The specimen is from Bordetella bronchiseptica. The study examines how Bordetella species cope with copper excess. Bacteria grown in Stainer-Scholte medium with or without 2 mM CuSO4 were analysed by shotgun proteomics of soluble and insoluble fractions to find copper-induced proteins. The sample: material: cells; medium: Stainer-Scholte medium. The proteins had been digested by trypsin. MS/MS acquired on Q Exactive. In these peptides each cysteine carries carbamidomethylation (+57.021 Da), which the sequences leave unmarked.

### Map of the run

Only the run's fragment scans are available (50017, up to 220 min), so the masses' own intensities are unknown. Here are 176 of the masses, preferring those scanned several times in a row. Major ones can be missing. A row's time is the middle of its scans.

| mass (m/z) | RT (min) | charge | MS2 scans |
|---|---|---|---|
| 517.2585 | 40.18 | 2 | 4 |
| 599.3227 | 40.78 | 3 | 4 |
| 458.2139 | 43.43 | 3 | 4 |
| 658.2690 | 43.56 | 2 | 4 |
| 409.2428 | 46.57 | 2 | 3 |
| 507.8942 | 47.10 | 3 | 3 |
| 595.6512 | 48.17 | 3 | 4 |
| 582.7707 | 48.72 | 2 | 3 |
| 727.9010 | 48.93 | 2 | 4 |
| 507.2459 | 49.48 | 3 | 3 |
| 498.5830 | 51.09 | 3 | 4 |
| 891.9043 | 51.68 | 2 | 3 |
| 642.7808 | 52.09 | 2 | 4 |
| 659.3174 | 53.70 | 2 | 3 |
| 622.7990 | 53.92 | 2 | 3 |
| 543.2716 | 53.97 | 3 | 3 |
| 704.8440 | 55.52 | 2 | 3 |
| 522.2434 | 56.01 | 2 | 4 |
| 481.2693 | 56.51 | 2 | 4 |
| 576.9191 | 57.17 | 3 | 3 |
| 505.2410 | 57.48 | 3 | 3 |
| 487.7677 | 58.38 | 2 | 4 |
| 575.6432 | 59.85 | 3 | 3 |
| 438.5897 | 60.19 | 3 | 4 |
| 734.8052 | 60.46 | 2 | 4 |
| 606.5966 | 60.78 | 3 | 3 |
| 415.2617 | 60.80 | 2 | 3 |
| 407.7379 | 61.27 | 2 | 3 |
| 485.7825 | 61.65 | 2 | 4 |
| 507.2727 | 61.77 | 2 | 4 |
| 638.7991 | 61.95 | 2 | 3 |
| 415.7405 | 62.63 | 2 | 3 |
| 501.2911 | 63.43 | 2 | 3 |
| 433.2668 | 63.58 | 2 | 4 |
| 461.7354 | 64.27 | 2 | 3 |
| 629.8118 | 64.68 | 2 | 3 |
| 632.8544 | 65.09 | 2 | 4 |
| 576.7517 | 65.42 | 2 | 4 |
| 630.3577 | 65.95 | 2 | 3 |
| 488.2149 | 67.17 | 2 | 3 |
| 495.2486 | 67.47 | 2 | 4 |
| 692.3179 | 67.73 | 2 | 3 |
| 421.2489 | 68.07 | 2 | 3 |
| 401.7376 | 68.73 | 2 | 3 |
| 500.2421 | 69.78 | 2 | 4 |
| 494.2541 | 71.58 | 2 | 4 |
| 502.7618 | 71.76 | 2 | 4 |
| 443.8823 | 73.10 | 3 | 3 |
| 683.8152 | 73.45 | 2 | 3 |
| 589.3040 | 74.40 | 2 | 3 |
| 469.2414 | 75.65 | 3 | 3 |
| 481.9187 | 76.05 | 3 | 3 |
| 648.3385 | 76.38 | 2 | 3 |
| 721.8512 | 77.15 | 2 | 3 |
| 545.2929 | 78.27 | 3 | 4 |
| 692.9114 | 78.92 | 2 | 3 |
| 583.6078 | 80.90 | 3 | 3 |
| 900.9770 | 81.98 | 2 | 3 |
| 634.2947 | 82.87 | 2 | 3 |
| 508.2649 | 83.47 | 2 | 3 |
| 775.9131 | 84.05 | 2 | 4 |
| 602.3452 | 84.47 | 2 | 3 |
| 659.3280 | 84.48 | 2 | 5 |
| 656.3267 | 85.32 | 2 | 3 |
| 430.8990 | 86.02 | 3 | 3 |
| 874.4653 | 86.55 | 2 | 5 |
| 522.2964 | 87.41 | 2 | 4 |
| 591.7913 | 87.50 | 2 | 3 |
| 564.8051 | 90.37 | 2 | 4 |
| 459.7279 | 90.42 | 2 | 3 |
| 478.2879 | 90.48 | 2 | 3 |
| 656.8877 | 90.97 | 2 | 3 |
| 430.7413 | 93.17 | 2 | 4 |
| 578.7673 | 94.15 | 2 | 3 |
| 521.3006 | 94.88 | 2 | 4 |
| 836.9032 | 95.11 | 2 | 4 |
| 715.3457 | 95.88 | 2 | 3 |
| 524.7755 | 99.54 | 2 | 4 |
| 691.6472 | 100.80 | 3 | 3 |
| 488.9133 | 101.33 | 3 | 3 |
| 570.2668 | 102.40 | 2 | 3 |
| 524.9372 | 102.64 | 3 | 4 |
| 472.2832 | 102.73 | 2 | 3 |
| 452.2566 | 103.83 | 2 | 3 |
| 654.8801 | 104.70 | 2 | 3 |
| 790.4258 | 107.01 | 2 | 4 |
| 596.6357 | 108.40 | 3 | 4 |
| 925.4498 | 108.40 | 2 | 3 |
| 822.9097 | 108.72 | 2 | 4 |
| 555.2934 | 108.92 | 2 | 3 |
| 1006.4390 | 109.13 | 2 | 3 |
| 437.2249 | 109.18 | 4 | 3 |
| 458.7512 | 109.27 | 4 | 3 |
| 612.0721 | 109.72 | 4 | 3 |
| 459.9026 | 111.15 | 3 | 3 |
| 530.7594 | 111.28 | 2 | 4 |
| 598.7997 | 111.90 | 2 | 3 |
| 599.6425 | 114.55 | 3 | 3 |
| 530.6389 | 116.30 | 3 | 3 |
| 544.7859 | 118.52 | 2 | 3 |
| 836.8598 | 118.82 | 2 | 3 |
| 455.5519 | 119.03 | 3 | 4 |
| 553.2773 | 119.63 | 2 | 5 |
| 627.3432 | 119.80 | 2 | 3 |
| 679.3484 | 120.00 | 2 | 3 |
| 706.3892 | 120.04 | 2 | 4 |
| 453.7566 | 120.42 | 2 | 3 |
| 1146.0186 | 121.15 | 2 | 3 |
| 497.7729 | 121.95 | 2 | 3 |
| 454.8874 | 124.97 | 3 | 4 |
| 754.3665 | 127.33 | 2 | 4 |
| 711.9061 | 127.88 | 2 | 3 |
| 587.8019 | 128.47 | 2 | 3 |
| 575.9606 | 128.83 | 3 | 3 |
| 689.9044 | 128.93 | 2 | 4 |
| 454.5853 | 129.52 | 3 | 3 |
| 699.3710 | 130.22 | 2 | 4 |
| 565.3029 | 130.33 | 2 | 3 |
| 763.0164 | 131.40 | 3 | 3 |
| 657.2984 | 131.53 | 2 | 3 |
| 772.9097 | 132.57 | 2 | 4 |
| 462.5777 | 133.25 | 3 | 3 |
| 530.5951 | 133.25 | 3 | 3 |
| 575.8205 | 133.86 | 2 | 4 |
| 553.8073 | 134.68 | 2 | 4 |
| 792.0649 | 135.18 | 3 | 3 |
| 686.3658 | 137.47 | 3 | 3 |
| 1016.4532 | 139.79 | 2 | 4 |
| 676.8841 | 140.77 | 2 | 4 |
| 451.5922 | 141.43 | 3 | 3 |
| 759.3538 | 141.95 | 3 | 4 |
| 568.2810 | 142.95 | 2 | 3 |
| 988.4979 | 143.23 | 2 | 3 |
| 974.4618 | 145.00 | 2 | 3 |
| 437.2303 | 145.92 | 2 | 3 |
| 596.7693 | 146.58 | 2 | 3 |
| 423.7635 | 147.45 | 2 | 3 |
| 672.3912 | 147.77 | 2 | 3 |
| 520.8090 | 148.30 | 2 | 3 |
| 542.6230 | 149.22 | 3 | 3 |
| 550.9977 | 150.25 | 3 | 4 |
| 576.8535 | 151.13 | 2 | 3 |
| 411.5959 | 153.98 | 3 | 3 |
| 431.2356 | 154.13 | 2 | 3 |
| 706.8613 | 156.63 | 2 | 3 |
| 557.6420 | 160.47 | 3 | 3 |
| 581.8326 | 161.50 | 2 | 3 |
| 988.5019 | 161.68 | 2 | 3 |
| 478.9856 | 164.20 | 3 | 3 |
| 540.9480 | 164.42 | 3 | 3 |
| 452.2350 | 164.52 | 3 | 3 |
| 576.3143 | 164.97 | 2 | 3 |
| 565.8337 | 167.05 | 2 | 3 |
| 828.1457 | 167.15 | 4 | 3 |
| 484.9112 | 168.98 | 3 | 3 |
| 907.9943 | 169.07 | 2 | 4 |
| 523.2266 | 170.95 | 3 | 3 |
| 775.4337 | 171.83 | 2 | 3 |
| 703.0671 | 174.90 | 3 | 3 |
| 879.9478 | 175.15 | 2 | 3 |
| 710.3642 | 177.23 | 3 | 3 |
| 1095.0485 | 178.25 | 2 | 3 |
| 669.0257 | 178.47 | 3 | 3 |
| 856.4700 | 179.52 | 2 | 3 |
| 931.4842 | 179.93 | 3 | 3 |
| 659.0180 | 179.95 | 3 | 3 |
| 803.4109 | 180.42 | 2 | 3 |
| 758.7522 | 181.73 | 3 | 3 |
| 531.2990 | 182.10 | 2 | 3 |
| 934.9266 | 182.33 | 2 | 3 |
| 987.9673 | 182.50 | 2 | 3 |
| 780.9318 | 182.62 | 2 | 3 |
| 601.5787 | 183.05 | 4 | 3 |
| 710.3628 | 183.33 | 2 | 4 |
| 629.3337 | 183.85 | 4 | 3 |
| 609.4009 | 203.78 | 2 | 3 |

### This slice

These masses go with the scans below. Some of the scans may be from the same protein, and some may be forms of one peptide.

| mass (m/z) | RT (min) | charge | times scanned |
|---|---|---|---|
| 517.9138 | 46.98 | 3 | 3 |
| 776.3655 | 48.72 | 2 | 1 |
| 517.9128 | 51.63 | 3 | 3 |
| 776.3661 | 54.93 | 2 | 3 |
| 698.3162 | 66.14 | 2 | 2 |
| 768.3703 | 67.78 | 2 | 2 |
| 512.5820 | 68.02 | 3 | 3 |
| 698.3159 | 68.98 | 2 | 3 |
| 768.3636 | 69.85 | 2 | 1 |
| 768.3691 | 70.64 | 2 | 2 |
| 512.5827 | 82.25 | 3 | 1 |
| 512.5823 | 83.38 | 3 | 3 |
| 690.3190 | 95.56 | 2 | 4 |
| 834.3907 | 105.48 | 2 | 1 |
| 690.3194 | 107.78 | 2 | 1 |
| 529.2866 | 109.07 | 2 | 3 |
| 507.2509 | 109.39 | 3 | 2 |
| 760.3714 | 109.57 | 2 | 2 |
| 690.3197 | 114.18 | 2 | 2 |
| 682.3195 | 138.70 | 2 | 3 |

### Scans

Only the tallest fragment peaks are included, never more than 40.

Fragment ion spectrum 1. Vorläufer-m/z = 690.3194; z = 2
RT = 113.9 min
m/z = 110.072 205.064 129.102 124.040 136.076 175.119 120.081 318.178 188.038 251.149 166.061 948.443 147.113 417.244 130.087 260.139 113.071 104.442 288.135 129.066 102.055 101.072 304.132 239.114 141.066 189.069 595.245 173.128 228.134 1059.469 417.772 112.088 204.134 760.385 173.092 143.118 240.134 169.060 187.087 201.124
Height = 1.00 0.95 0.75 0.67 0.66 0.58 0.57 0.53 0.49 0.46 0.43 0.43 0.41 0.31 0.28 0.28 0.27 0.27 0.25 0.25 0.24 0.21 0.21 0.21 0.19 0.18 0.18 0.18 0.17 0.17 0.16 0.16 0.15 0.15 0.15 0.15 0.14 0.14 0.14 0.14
Peptide: GM[Oxidation]VQGMDDIVGGGK 99%
Peaks accounted for: 101.07 [imm Q] | 129.10 [y1-18] | 130.09 [y1-17] | 141.07 [b2-64] | 147.11 [y1] | 204.13 [y2] | 205.06 [b2] | 240.13 [b3-64] | 304.13 [b3] | 318.18 [y4] | 417.24 [y5] | 760.39 [y8] | 948.44 [y10] | 1059.47 [y11-17]

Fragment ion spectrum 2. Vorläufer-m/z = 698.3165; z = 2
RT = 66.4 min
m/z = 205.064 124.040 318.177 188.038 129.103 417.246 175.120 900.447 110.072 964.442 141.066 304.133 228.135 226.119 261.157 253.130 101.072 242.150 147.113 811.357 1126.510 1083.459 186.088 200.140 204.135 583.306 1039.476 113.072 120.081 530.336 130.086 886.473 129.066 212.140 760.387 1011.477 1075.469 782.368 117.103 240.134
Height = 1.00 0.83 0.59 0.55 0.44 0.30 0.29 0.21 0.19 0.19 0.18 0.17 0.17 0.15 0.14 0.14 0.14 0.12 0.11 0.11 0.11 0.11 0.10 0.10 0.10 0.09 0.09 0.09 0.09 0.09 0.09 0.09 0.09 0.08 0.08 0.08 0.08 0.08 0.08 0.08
Compared with scan 1, the neutral mass is about 15.99 Da heavier. Recurring here: that scan's b2, b3, y1, y2, y4, y5 and y8. Shifted by that mass: that scan's y10 to 964.44.
Peptide: GM[Oxidation]VQGM[Oxidation]DDIVGGGK 99%
Peaks accounted for: 101.07 [imm Q] | 129.10 [y1-18] | 130.09 [y1-17] | 141.07 [b2-64] | 147.11 [y1] | 204.14 [y2] | 205.06 [b2] | 240.13 [b3-64] | 261.16 [y3] | 304.13 [b3] | 318.18 [y4] | 417.25 [y5] | 530.34 [y6] | 760.39 [y8] | 900.45 [y10-64] | 964.44 [y10] | 1075.47 [y11-17]

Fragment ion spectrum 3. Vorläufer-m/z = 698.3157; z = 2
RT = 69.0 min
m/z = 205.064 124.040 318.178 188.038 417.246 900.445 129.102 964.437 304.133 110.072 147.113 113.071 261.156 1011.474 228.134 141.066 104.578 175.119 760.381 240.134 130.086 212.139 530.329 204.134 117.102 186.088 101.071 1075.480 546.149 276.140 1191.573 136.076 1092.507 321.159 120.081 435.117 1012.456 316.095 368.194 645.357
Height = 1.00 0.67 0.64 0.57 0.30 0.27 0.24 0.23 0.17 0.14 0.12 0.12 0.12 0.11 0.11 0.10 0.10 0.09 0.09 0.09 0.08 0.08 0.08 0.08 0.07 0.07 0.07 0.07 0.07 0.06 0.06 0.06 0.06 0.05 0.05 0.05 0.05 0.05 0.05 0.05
Same precursor as scan 2, but 3 min later. Recurring here: scan 2's y1, y2, y3, y4, y5, y6, y8 and y10.
Peptide: GM[Oxidation]VQGM[Oxidation]DDIVGGGK 99%
Peaks accounted for: 101.07 [imm Q] | 129.10 [y1-18] | 130.09 [y1-17] | 141.07 [b2-64] | 147.11 [y1] | 186.09 [int(QG)] | 204.13 [y2] | 205.06 [b2] | 228.13 [int(VQ)] | 240.13 [b3-64] | 261.16 [y3] | 276.14 [a3] | 304.13 [b3] | 318.18 [y4] | 368.19 [b4-64] | 417.25 [y5] | 435.12 [int(GM[Oxidation]DD)] | 530.33 [y6] | 645.36 [y7] | 760.38 [y8] | 900.45 [y10-64] | 964.44 [y10] | 1075.48 [y11-17] | 1092.51 [y11] | 1191.57 [y12]

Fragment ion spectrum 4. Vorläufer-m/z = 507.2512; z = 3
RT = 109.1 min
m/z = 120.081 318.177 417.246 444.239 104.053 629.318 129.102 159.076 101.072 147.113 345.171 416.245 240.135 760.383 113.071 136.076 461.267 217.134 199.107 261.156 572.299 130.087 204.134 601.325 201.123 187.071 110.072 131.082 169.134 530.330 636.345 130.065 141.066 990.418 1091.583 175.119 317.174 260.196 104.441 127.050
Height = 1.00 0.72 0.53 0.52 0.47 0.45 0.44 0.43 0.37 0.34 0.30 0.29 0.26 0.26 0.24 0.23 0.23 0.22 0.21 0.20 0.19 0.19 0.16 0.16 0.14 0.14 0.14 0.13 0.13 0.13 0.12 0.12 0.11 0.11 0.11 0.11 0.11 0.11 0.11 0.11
Compared with scan 2, this peptide measures about 124.11 Da heavier. Shared peaks include scan 2's y1, y2, y3, y4, y5, y6 and y8.
Peptide: RGMVQGMDDIVGGGK 99%
Peaks accounted for: 101.07 [imm Q] | 104.05 [imm M] | 129.10 [y1-18] | 130.09 [y1-17] | 131.08 [y3^2] | 147.11 [y1] | 204.13 [y2] | 261.16 [y3] | 317.17 [a3] | 318.18 [y4] | 345.17 [b3] | 416.25 [a4] | 417.25 [y5] | 444.24 [b4] | 530.33 [y6] | 572.30 [b5] | 601.33 [a6] | 629.32 [b6] | 760.38 [y8] | 990.42 [b9]

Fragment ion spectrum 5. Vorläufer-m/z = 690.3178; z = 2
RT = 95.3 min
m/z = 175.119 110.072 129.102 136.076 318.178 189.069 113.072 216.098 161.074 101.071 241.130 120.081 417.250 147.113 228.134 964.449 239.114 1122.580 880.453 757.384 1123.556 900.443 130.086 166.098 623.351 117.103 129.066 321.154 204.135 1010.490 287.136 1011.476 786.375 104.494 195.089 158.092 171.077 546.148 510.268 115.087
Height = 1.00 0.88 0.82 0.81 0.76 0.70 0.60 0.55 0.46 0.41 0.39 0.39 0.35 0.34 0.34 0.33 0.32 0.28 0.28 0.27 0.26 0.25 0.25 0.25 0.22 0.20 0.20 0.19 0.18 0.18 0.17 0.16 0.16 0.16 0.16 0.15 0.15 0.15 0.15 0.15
The same precursor as scan 1, but 19 min earlier. A modification may sit on another residue here, which would move the fragments between the two sites. Shared peaks include scan 1's y1, y2, y4 and y5.
Peptide: GMVQGM[Oxidation]DDIVGGGK 90%
Peaks accounted for: 101.07 [imm Q] | 129.10 [y1-18] | 130.09 [y1-17] | 147.11 [y1] | 161.07 [a2] | 189.07 [b2] | 204.14 [y2] | 318.18 [y4] | 417.25 [y5] | 900.44 [y10-64] | 964.45 [y10]

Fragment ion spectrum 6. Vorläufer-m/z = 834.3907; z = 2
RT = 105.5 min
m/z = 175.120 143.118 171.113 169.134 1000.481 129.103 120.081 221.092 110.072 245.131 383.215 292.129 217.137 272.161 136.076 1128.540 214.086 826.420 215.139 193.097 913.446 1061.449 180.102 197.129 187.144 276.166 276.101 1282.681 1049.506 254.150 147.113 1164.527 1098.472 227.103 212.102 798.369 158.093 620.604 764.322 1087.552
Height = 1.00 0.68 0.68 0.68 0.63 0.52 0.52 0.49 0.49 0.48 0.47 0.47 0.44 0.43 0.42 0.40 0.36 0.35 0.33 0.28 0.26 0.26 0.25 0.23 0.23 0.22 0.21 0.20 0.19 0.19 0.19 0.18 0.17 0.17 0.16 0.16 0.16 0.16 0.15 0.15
Peptide: no peptide assigned

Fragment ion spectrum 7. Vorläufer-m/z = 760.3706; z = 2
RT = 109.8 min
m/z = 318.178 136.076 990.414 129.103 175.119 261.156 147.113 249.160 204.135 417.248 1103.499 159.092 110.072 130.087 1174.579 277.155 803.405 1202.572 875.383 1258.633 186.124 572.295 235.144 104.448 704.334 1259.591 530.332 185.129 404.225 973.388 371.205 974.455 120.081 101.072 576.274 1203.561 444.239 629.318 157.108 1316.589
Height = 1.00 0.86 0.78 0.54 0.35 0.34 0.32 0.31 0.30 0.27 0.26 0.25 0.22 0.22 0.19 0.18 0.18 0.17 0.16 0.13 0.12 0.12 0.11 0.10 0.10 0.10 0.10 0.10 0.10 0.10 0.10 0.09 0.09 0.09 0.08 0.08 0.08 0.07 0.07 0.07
Same neutral mass as scan 4, in a different charge state. The peaks in common include scan 4's b6, b9, y1, y2, y3, y4, y5 and y6.
Peptide: RGMVQGMDDIVGGGK 99%
Peaks accounted for: 101.07 [imm Q] | 129.10 [y1-18] | 130.09 [y1-17] | 147.11 [y1] | 186.12 [y2-18] | 204.14 [y2] | 261.16 [y3] | 318.18 [y4] | 417.25 [y5] | 444.24 [b4] | 530.33 [y6] | 572.30 [b5] | 629.32 [b6] | 875.38 [b8] | 973.39 [b9-17] | 990.41 [b9] | 1103.50 [b10] | 1174.58 [a11] | 1202.57 [b11] | 1259.59 [b12]

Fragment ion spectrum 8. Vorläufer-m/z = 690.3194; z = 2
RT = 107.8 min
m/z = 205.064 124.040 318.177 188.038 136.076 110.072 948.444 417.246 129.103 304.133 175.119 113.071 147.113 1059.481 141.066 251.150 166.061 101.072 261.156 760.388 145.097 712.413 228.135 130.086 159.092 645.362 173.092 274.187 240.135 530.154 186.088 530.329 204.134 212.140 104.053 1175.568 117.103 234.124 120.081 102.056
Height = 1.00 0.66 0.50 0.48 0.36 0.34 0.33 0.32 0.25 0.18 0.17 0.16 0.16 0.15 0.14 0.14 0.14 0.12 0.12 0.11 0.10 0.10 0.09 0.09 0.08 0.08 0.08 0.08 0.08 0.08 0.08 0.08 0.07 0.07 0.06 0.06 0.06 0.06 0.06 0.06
Same precursor as scan 1, but 6 min earlier. The peaks in common include scan 1's b2, b3, y1, y2, y4, y5, y8 and y10.
Peptide: GM[Oxidation]VQGMDDIVGGGK 99%
Peaks accounted for: 101.07 [imm Q] | 104.05 [imm M] | 129.10 [y1-18] | 130.09 [y1-17] | 141.07 [b2-64] | 147.11 [y1] | 186.09 [int(QG)] | 204.13 [y2] | 205.06 [b2] | 228.14 [int(VQ)] | 240.14 [b3-64] | 261.16 [y3] | 304.13 [b3] | 318.18 [y4] | 417.25 [y5] | 530.33 [y6] | 645.36 [y7] | 760.39 [y8] | 948.44 [y10] | 1059.48 [y11-17] | 1175.57 [y12]

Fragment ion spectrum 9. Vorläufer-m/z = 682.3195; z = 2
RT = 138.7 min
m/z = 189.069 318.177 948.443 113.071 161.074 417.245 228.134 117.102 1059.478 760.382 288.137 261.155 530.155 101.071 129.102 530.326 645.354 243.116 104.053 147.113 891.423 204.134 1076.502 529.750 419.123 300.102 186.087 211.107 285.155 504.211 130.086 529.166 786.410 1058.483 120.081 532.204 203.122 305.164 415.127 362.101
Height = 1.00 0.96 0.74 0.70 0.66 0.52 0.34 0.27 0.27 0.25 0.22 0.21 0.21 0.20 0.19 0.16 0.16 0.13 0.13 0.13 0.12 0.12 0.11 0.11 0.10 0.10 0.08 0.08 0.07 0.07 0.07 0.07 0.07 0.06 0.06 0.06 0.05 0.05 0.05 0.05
Compared with scan 5, the neutral mass is about 16.00 Da lighter. Recurring here: scan 5's b2, y1, y2, y4 and y5. Moved by the same mass: that scan's y10 to 948.44.
Peptide: GMVQGMDDIVGGGK 99%
Peaks accounted for: 101.07 [imm Q] | 104.05 [imm M] | 129.10 [y1-18] | 130.09 [y1-17] | 147.11 [y1] | 161.07 [a2] | 186.09 [int(QG)] | 189.07 [b2] | 204.13 [y2] | 228.13 [int(VQ)] | 261.16 [y3] | 285.16 [int(VQG)] | 288.14 [b3] | 318.18 [y4] | 362.10 [int(MDD)] | 417.25 [y5] | 419.12 [int(GMDD)] | 529.75 [y11-18^2] | 530.33 [y6] | 645.35 [y7] | 760.38 [y8] | 891.42 [y9] | 948.44 [y10] | 1058.48 [y11-18] | 1059.48 [y11-17] | 1076.50 [y11]

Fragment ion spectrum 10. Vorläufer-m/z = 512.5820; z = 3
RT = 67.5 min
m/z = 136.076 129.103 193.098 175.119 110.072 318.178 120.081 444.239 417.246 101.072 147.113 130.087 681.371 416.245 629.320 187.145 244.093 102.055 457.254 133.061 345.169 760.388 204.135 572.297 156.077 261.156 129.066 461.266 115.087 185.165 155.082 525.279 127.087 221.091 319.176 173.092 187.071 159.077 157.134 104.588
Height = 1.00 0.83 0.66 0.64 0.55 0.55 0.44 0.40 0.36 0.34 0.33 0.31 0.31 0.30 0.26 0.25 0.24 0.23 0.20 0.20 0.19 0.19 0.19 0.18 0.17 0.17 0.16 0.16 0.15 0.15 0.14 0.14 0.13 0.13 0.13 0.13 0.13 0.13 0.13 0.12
Relative to scan 4, the neutral mass is about 15.99 Da heavier. Recurring here: scan 4's b5, b6, y1, y2, y3, y4, y5 and y8.
Peptide: RGMVQGM[Oxidation]DDIVGGGK 99%
Peaks accounted for: 101.07 [imm Q] | 129.10 [y1-18] | 130.09 [y1-17] | 147.11 [y1] | 173.09 [b3^2] | 204.14 [y2] | 261.16 [y3] | 318.18 [y4] | 345.17 [b3] | 416.25 [a4] | 417.25 [y5] | 444.24 [b4] | 572.30 [b5] | 629.32 [b6] | 760.39 [y8]

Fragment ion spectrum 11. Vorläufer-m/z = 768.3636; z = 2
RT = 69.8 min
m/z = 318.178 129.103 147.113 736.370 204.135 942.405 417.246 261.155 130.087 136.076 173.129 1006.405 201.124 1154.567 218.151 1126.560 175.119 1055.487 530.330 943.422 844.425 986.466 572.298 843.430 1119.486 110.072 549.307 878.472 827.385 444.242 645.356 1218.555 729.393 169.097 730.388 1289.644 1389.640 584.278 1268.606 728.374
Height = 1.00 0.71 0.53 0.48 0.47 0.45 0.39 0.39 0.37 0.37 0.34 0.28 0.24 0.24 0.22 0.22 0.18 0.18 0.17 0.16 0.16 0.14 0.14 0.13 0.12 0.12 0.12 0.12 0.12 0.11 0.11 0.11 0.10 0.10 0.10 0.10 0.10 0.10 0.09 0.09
The same neutral mass as scan 10, at another charge, but 2 min later. The peaks in common include scan 10's b4, b5, y1, y2, y3, y4 and y5.
Peptide: RGMVQGM[Oxidation]DDIVGGGK 90%
Peaks accounted for: 129.10 [y1-18] | 130.09 [y1-17] | 147.11 [y1] | 204.14 [y2] | 261.16 [y3] | 318.18 [y4] | 417.25 [y5] | 444.24 [b4] | 530.33 [y6] | 572.30 [b5] | 645.36 [y7] | 736.37 [precursor-64^2] | 827.39 [b8-64] | 942.41 [b9-64] | 1006.41 [b9] | 1119.49 [b10] | 1154.57 [b11-64] | 1218.56 [b11] | 1268.61 [b13-64] | 1389.64 [b14]

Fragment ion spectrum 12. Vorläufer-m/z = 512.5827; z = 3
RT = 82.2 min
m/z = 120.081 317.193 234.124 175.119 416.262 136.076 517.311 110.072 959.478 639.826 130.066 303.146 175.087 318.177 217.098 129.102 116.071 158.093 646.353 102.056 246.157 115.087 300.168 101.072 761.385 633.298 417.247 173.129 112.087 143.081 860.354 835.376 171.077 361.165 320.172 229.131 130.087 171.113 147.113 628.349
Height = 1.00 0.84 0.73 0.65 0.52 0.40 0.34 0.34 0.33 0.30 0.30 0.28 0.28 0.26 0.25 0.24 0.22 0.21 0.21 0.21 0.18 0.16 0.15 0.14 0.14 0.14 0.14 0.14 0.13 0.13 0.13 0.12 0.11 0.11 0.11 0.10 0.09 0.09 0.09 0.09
Same precursor as scan 10, but 15 min later. A modification may sit on another residue here, which would move the fragments between the two sites. Recurring here: scan 10's y1, y4 and y5.
Peptide: RGM[Oxidation]VQGMDDIVGGGK 75% or RGMVQGM[Oxidation]DDIVGGGK 10%
Peaks accounted for (top candidate): 101.07 [imm Q] | 112.09 [imm R-17] | 129.10 [y1-18] | 130.09 [y1-17] | 147.11 [y1] | 300.17 [y4-18] | 318.18 [y4] | 361.17 [b3] | 417.25 [y5]

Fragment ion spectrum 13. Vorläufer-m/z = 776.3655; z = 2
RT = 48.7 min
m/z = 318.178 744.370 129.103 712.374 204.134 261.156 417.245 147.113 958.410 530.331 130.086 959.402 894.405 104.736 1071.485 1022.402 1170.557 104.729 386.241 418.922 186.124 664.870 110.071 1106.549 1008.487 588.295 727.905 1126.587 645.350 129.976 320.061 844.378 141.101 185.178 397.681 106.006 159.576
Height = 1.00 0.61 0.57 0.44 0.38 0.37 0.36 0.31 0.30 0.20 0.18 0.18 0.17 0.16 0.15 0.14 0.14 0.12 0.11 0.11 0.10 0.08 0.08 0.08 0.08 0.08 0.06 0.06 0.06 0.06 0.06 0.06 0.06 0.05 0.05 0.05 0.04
Against scan 10, the neutral mass is about 15.99 Da heavier. Recurring here: that scan's y1, y2, y3, y4 and y5. Moved by the same mass: scan 10's b5 to 588.30.
Peptide: RGM[Oxidation]VQGM[Oxidation]DDIVGGGK 99%
Peaks accounted for: 129.10 [y1-18] | 130.09 [y1-17] | 147.11 [y1] | 186.12 [y2-18] | 204.13 [y2] | 261.16 [y3] | 318.18 [y4] | 417.25 [y5] | 530.33 [y6] | 588.30 [b5] | 645.35 [y7] | 744.37 [precursor-64^2] | 958.41 [b9-64] | 1022.40 [b9] | 1071.49 [b10-64] | 1170.56 [b11-64]

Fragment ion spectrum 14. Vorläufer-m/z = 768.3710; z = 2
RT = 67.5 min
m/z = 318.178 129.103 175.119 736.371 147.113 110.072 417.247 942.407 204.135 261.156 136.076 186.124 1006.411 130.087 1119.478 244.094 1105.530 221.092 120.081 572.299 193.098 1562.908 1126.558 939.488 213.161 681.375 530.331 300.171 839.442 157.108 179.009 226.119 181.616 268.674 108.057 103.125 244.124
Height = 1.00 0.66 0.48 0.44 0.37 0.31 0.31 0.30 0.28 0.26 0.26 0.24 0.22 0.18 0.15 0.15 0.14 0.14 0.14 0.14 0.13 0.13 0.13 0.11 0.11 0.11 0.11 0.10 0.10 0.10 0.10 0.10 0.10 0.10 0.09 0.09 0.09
The same neutral mass as scan 10, at another charge and at about the same time. Shared peaks include scan 10's b5, y1, y2, y3, y4 and y5.
Peptide: RGMVQGM[Oxidation]DDIVGGGK 95%
Peaks accounted for: 129.10 [y1-18] | 130.09 [y1-17] | 147.11 [y1] | 186.12 [y2-18] | 204.14 [y2] | 261.16 [y3] | 318.18 [y4] | 417.25 [y5] | 530.33 [y6] | 572.30 [b5] | 736.37 [precursor-64^2] | 942.41 [b9-64] | 1006.41 [b9]

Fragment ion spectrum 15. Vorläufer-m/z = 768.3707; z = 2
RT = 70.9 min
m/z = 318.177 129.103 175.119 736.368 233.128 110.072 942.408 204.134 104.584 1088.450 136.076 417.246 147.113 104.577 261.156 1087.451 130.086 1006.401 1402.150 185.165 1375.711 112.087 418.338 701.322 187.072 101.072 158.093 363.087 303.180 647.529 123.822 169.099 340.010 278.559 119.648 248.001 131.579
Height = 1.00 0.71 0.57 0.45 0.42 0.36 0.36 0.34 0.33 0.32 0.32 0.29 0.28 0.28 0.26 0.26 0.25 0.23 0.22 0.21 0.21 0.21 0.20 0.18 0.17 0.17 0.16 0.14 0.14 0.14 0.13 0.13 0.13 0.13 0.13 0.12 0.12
Peptide: RGMVQGM[Oxidation]DDIVGGGK 50% or RGM[Oxidation]VQGMDDIVGGGK 40%
Peaks accounted for (top candidate): 101.07 [imm Q] | 112.09 [imm R-17] | 129.10 [y1-18] | 130.09 [y1-17] | 147.11 [y1] | 204.13 [y2] | 261.16 [y3] | 318.18 [y4] | 417.25 [y5] | 736.37 [precursor-64^2] | 942.41 [b9-64] | 1006.40 [b9]

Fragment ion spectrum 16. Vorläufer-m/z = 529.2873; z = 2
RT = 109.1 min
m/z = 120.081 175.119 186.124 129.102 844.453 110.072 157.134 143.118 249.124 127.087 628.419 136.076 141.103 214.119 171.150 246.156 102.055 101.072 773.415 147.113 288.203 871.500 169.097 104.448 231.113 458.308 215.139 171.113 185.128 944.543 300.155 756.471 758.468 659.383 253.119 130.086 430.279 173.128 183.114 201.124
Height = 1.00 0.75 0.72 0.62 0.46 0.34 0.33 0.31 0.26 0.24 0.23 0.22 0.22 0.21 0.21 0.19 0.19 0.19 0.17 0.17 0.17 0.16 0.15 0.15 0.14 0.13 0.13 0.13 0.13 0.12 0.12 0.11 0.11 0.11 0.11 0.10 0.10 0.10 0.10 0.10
Peptide: NVADEVIAAR 99%
Peaks accounted for: 102.06 [imm E] | 175.12 [y1] | 186.12 [a2] | 214.12 [b2] | 246.16 [y2] | 430.28 [y4] | 773.42 [y7] | 844.45 [y8]

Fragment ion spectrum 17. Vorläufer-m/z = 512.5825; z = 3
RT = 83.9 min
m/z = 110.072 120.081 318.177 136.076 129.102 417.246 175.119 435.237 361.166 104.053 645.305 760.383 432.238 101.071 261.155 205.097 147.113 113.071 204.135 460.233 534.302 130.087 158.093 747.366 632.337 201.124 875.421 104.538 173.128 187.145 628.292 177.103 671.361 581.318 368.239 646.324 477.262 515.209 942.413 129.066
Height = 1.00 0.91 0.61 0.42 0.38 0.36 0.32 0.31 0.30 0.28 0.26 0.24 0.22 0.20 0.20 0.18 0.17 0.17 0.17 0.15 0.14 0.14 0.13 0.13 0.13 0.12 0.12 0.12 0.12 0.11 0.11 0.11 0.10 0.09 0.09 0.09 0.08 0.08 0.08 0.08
The same precursor as scan 10, but 16 min later. A modification may sit on another residue here, which would move the fragments between the two sites. Shared peaks include scan 10's y1, y2, y3, y4, y5 and y8.
Peptide: RGM[Oxidation]VQGMDDIVGGGK 99%
Peaks accounted for: 101.07 [imm Q] | 104.05 [imm M] | 129.10 [y1-18] | 130.09 [y1-17] | 147.11 [y1] | 204.14 [y2] | 261.16 [y3] | 318.18 [y4] | 361.17 [b3] | 417.25 [y5] | 432.24 [a4] | 460.23 [b4] | 581.32 [b6-64] | 628.29 [b6-17] | 645.31 [b6] | 760.38 [y8] | 942.41 [b9-64]

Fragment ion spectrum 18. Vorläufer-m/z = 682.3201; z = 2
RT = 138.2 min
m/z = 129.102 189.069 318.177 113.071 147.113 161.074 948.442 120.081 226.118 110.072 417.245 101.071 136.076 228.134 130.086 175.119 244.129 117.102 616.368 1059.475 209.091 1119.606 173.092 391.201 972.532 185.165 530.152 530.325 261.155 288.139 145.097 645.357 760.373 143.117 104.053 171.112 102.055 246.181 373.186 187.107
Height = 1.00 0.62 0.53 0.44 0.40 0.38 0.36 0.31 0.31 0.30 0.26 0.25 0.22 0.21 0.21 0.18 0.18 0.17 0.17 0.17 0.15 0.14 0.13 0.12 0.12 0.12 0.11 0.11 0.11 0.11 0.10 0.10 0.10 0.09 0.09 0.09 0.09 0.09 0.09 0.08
The same precursor as scan 9. Shared peaks include scan 9's b3, y1, y3, y4, y5, y6, y7 and y10.
Peptide: GMVQGMDDIVGGGK 99%
Peaks accounted for: 101.07 [imm Q] | 104.05 [imm M] | 129.10 [y1-18] | 130.09 [y1-17] | 147.11 [y1] | 161.07 [a2] | 187.11 [y2-17] | 189.07 [b2] | 228.13 [int(VQ)] | 244.13 [y3-17] | 261.16 [y3] | 288.14 [b3] | 318.18 [y4] | 417.25 [y5] | 530.33 [y6] | 645.36 [y7] | 948.44 [y10] | 1059.48 [y11-17]

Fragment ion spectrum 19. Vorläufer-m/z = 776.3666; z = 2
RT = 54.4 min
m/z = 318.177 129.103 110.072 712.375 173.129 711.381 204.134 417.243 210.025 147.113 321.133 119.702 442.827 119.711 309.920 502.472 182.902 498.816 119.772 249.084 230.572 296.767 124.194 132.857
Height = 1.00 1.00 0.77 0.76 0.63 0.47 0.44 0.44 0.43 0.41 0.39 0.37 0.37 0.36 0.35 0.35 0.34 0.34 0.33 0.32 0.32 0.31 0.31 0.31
Same precursor as scan 13, but 6 min later. Recurring here: that scan's y1, y2, y4 and y5.
Peptide: RGM[Oxidation]VQGM[Oxidation]DDIVGGGK 90%
Peaks accounted for: 129.10 [y1-18] | 147.11 [y1] | 204.13 [y2] | 318.18 [y4] | 417.24 [y5]

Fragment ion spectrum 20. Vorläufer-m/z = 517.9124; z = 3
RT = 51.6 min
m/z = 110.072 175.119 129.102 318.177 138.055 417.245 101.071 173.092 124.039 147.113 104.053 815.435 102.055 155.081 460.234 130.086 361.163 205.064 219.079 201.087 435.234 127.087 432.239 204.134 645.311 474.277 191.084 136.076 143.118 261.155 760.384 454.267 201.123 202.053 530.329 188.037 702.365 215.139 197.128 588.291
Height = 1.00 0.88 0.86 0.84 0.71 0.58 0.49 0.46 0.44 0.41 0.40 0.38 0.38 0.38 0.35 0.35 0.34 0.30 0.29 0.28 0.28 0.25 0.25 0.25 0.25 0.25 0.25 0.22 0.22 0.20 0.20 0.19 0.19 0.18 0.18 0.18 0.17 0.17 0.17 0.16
The same neutral mass as scan 13, in a different charge state, but 3 min later. The peaks in common include that scan's b5, y1, y2, y3, y4, y5 and y6.
Peptide: RGM[Oxidation]VQGM[Oxidation]DDIVGGGK 99%
Peaks accounted for: 101.07 [imm Q] | 104.05 [imm M] | 129.10 [y1-18] | 130.09 [y1-17] | 147.11 [y1] | 204.13 [y2] | 261.16 [y3] | 318.18 [y4] | 361.16 [b3] | 417.25 [y5] | 432.24 [a4] | 460.23 [b4] | 530.33 [y6] | 588.29 [b5] | 645.31 [b6] | 760.38 [y8]

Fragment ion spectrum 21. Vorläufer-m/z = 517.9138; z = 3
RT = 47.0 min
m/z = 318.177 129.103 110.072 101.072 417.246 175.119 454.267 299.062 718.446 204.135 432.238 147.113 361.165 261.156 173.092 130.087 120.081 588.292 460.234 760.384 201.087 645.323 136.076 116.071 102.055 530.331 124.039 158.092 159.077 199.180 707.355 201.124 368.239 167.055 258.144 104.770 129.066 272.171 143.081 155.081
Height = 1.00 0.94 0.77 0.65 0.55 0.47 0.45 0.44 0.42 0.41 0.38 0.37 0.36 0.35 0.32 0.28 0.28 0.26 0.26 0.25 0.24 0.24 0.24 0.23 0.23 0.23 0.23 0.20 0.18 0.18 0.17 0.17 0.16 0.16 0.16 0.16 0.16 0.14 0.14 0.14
Same neutral mass as scan 19, at another charge, but 7 min earlier. Shared peaks include that scan's y1, y2, y4 and y5.
Peptide: RGM[Oxidation]VQGM[Oxidation]DDIVGGGK 99%
Peaks accounted for: 101.07 [imm Q] | 129.10 [y1-18] | 130.09 [y1-17] | 147.11 [y1] | 204.14 [y2] | 261.16 [y3] | 318.18 [y4] | 361.17 [b3] | 417.25 [y5] | 432.24 [a4] | 460.23 [b4] | 530.33 [y6] | 588.29 [b5] | 760.38 [y8]

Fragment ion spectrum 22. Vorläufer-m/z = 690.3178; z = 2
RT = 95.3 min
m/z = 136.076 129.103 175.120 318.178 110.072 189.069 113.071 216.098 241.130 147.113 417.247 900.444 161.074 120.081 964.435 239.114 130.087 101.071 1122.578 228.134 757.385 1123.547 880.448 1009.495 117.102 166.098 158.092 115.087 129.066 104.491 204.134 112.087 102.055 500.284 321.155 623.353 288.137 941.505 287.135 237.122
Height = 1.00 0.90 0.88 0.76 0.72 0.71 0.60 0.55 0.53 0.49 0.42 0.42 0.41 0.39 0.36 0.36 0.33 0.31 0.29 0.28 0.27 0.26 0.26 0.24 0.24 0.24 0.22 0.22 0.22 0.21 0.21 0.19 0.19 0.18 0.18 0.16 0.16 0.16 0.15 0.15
Same precursor as scan 5 and at about the same time. Recurring here: scan 5's b2, y1, y2, y4, y5 and y10.
Peptide: GMVQGM[Oxidation]DDIVGGGK 99%
Peaks accounted for: 101.07 [imm Q] | 129.10 [y1-18] | 130.09 [y1-17] | 147.11 [y1] | 161.07 [a2] | 189.07 [b2] | 204.13 [y2] | 288.14 [b3] | 318.18 [y4] | 417.25 [y5] | 900.44 [y10-64] | 964.44 [y10]

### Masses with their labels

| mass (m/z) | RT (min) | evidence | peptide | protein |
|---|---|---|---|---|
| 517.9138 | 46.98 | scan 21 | RGM[Oxidation]VQGM[Oxidation]DDIVGGGK | fusA1 |
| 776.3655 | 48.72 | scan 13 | RGM[Oxidation]VQGM[Oxidation]DDIVGGGK | fusA1 |
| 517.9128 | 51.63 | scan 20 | RGM[Oxidation]VQGM[Oxidation]DDIVGGGK | fusA1 |
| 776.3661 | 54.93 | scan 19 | RGM[Oxidation]VQGM[Oxidation]DDIVGGGK | fusA1 |
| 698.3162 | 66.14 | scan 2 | GM[Oxidation]VQGM[Oxidation]DDIVGGGK | fusA1 |
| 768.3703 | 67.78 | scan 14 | RGMVQGM[Oxidation]DDIVGGGK | fusA1 |
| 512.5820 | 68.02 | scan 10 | RGMVQGM[Oxidation]DDIVGGGK | fusA1 |
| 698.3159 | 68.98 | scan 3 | GM[Oxidation]VQGM[Oxidation]DDIVGGGK | fusA1 |
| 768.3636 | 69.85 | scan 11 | RGMVQGM[Oxidation]DDIVGGGK | fusA1 |
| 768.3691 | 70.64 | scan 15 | RGMVQGM[Oxidation]DDIVGGGK (site uncertain) | fusA1 |
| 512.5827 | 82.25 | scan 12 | RGM[Oxidation]VQGMDDIVGGGK (site uncertain) | fusA1 |
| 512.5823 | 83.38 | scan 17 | RGM[Oxidation]VQGMDDIVGGGK | fusA1 |
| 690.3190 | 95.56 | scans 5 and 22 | GMVQGM[Oxidation]DDIVGGGK | fusA1 |
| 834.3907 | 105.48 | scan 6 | unknown | - |
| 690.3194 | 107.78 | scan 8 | GM[Oxidation]VQGMDDIVGGGK | fusA1 |
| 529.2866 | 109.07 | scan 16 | NVADEVIAAR | fusA1 |
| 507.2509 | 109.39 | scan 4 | RGMVQGMDDIVGGGK | fusA1 |
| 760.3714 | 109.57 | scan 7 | RGMVQGMDDIVGGGK | fusA1 |
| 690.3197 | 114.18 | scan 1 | GM[Oxidation]VQGMDDIVGGGK | fusA1 |
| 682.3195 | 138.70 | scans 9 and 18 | GMVQGMDDIVGGGK | fusA1 |

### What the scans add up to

- Scans 1, 2, 3, 4, 5, 7, 8, 9, 10, 11, 12, 13, 14, 15, 16, 17, 18, 19, 20, 21 and 22: 3 peptides of Elongation factor G 1 (fusA1, Q7WRC7). These scans cover residues 634-648 and 689-698 of its 700 residues.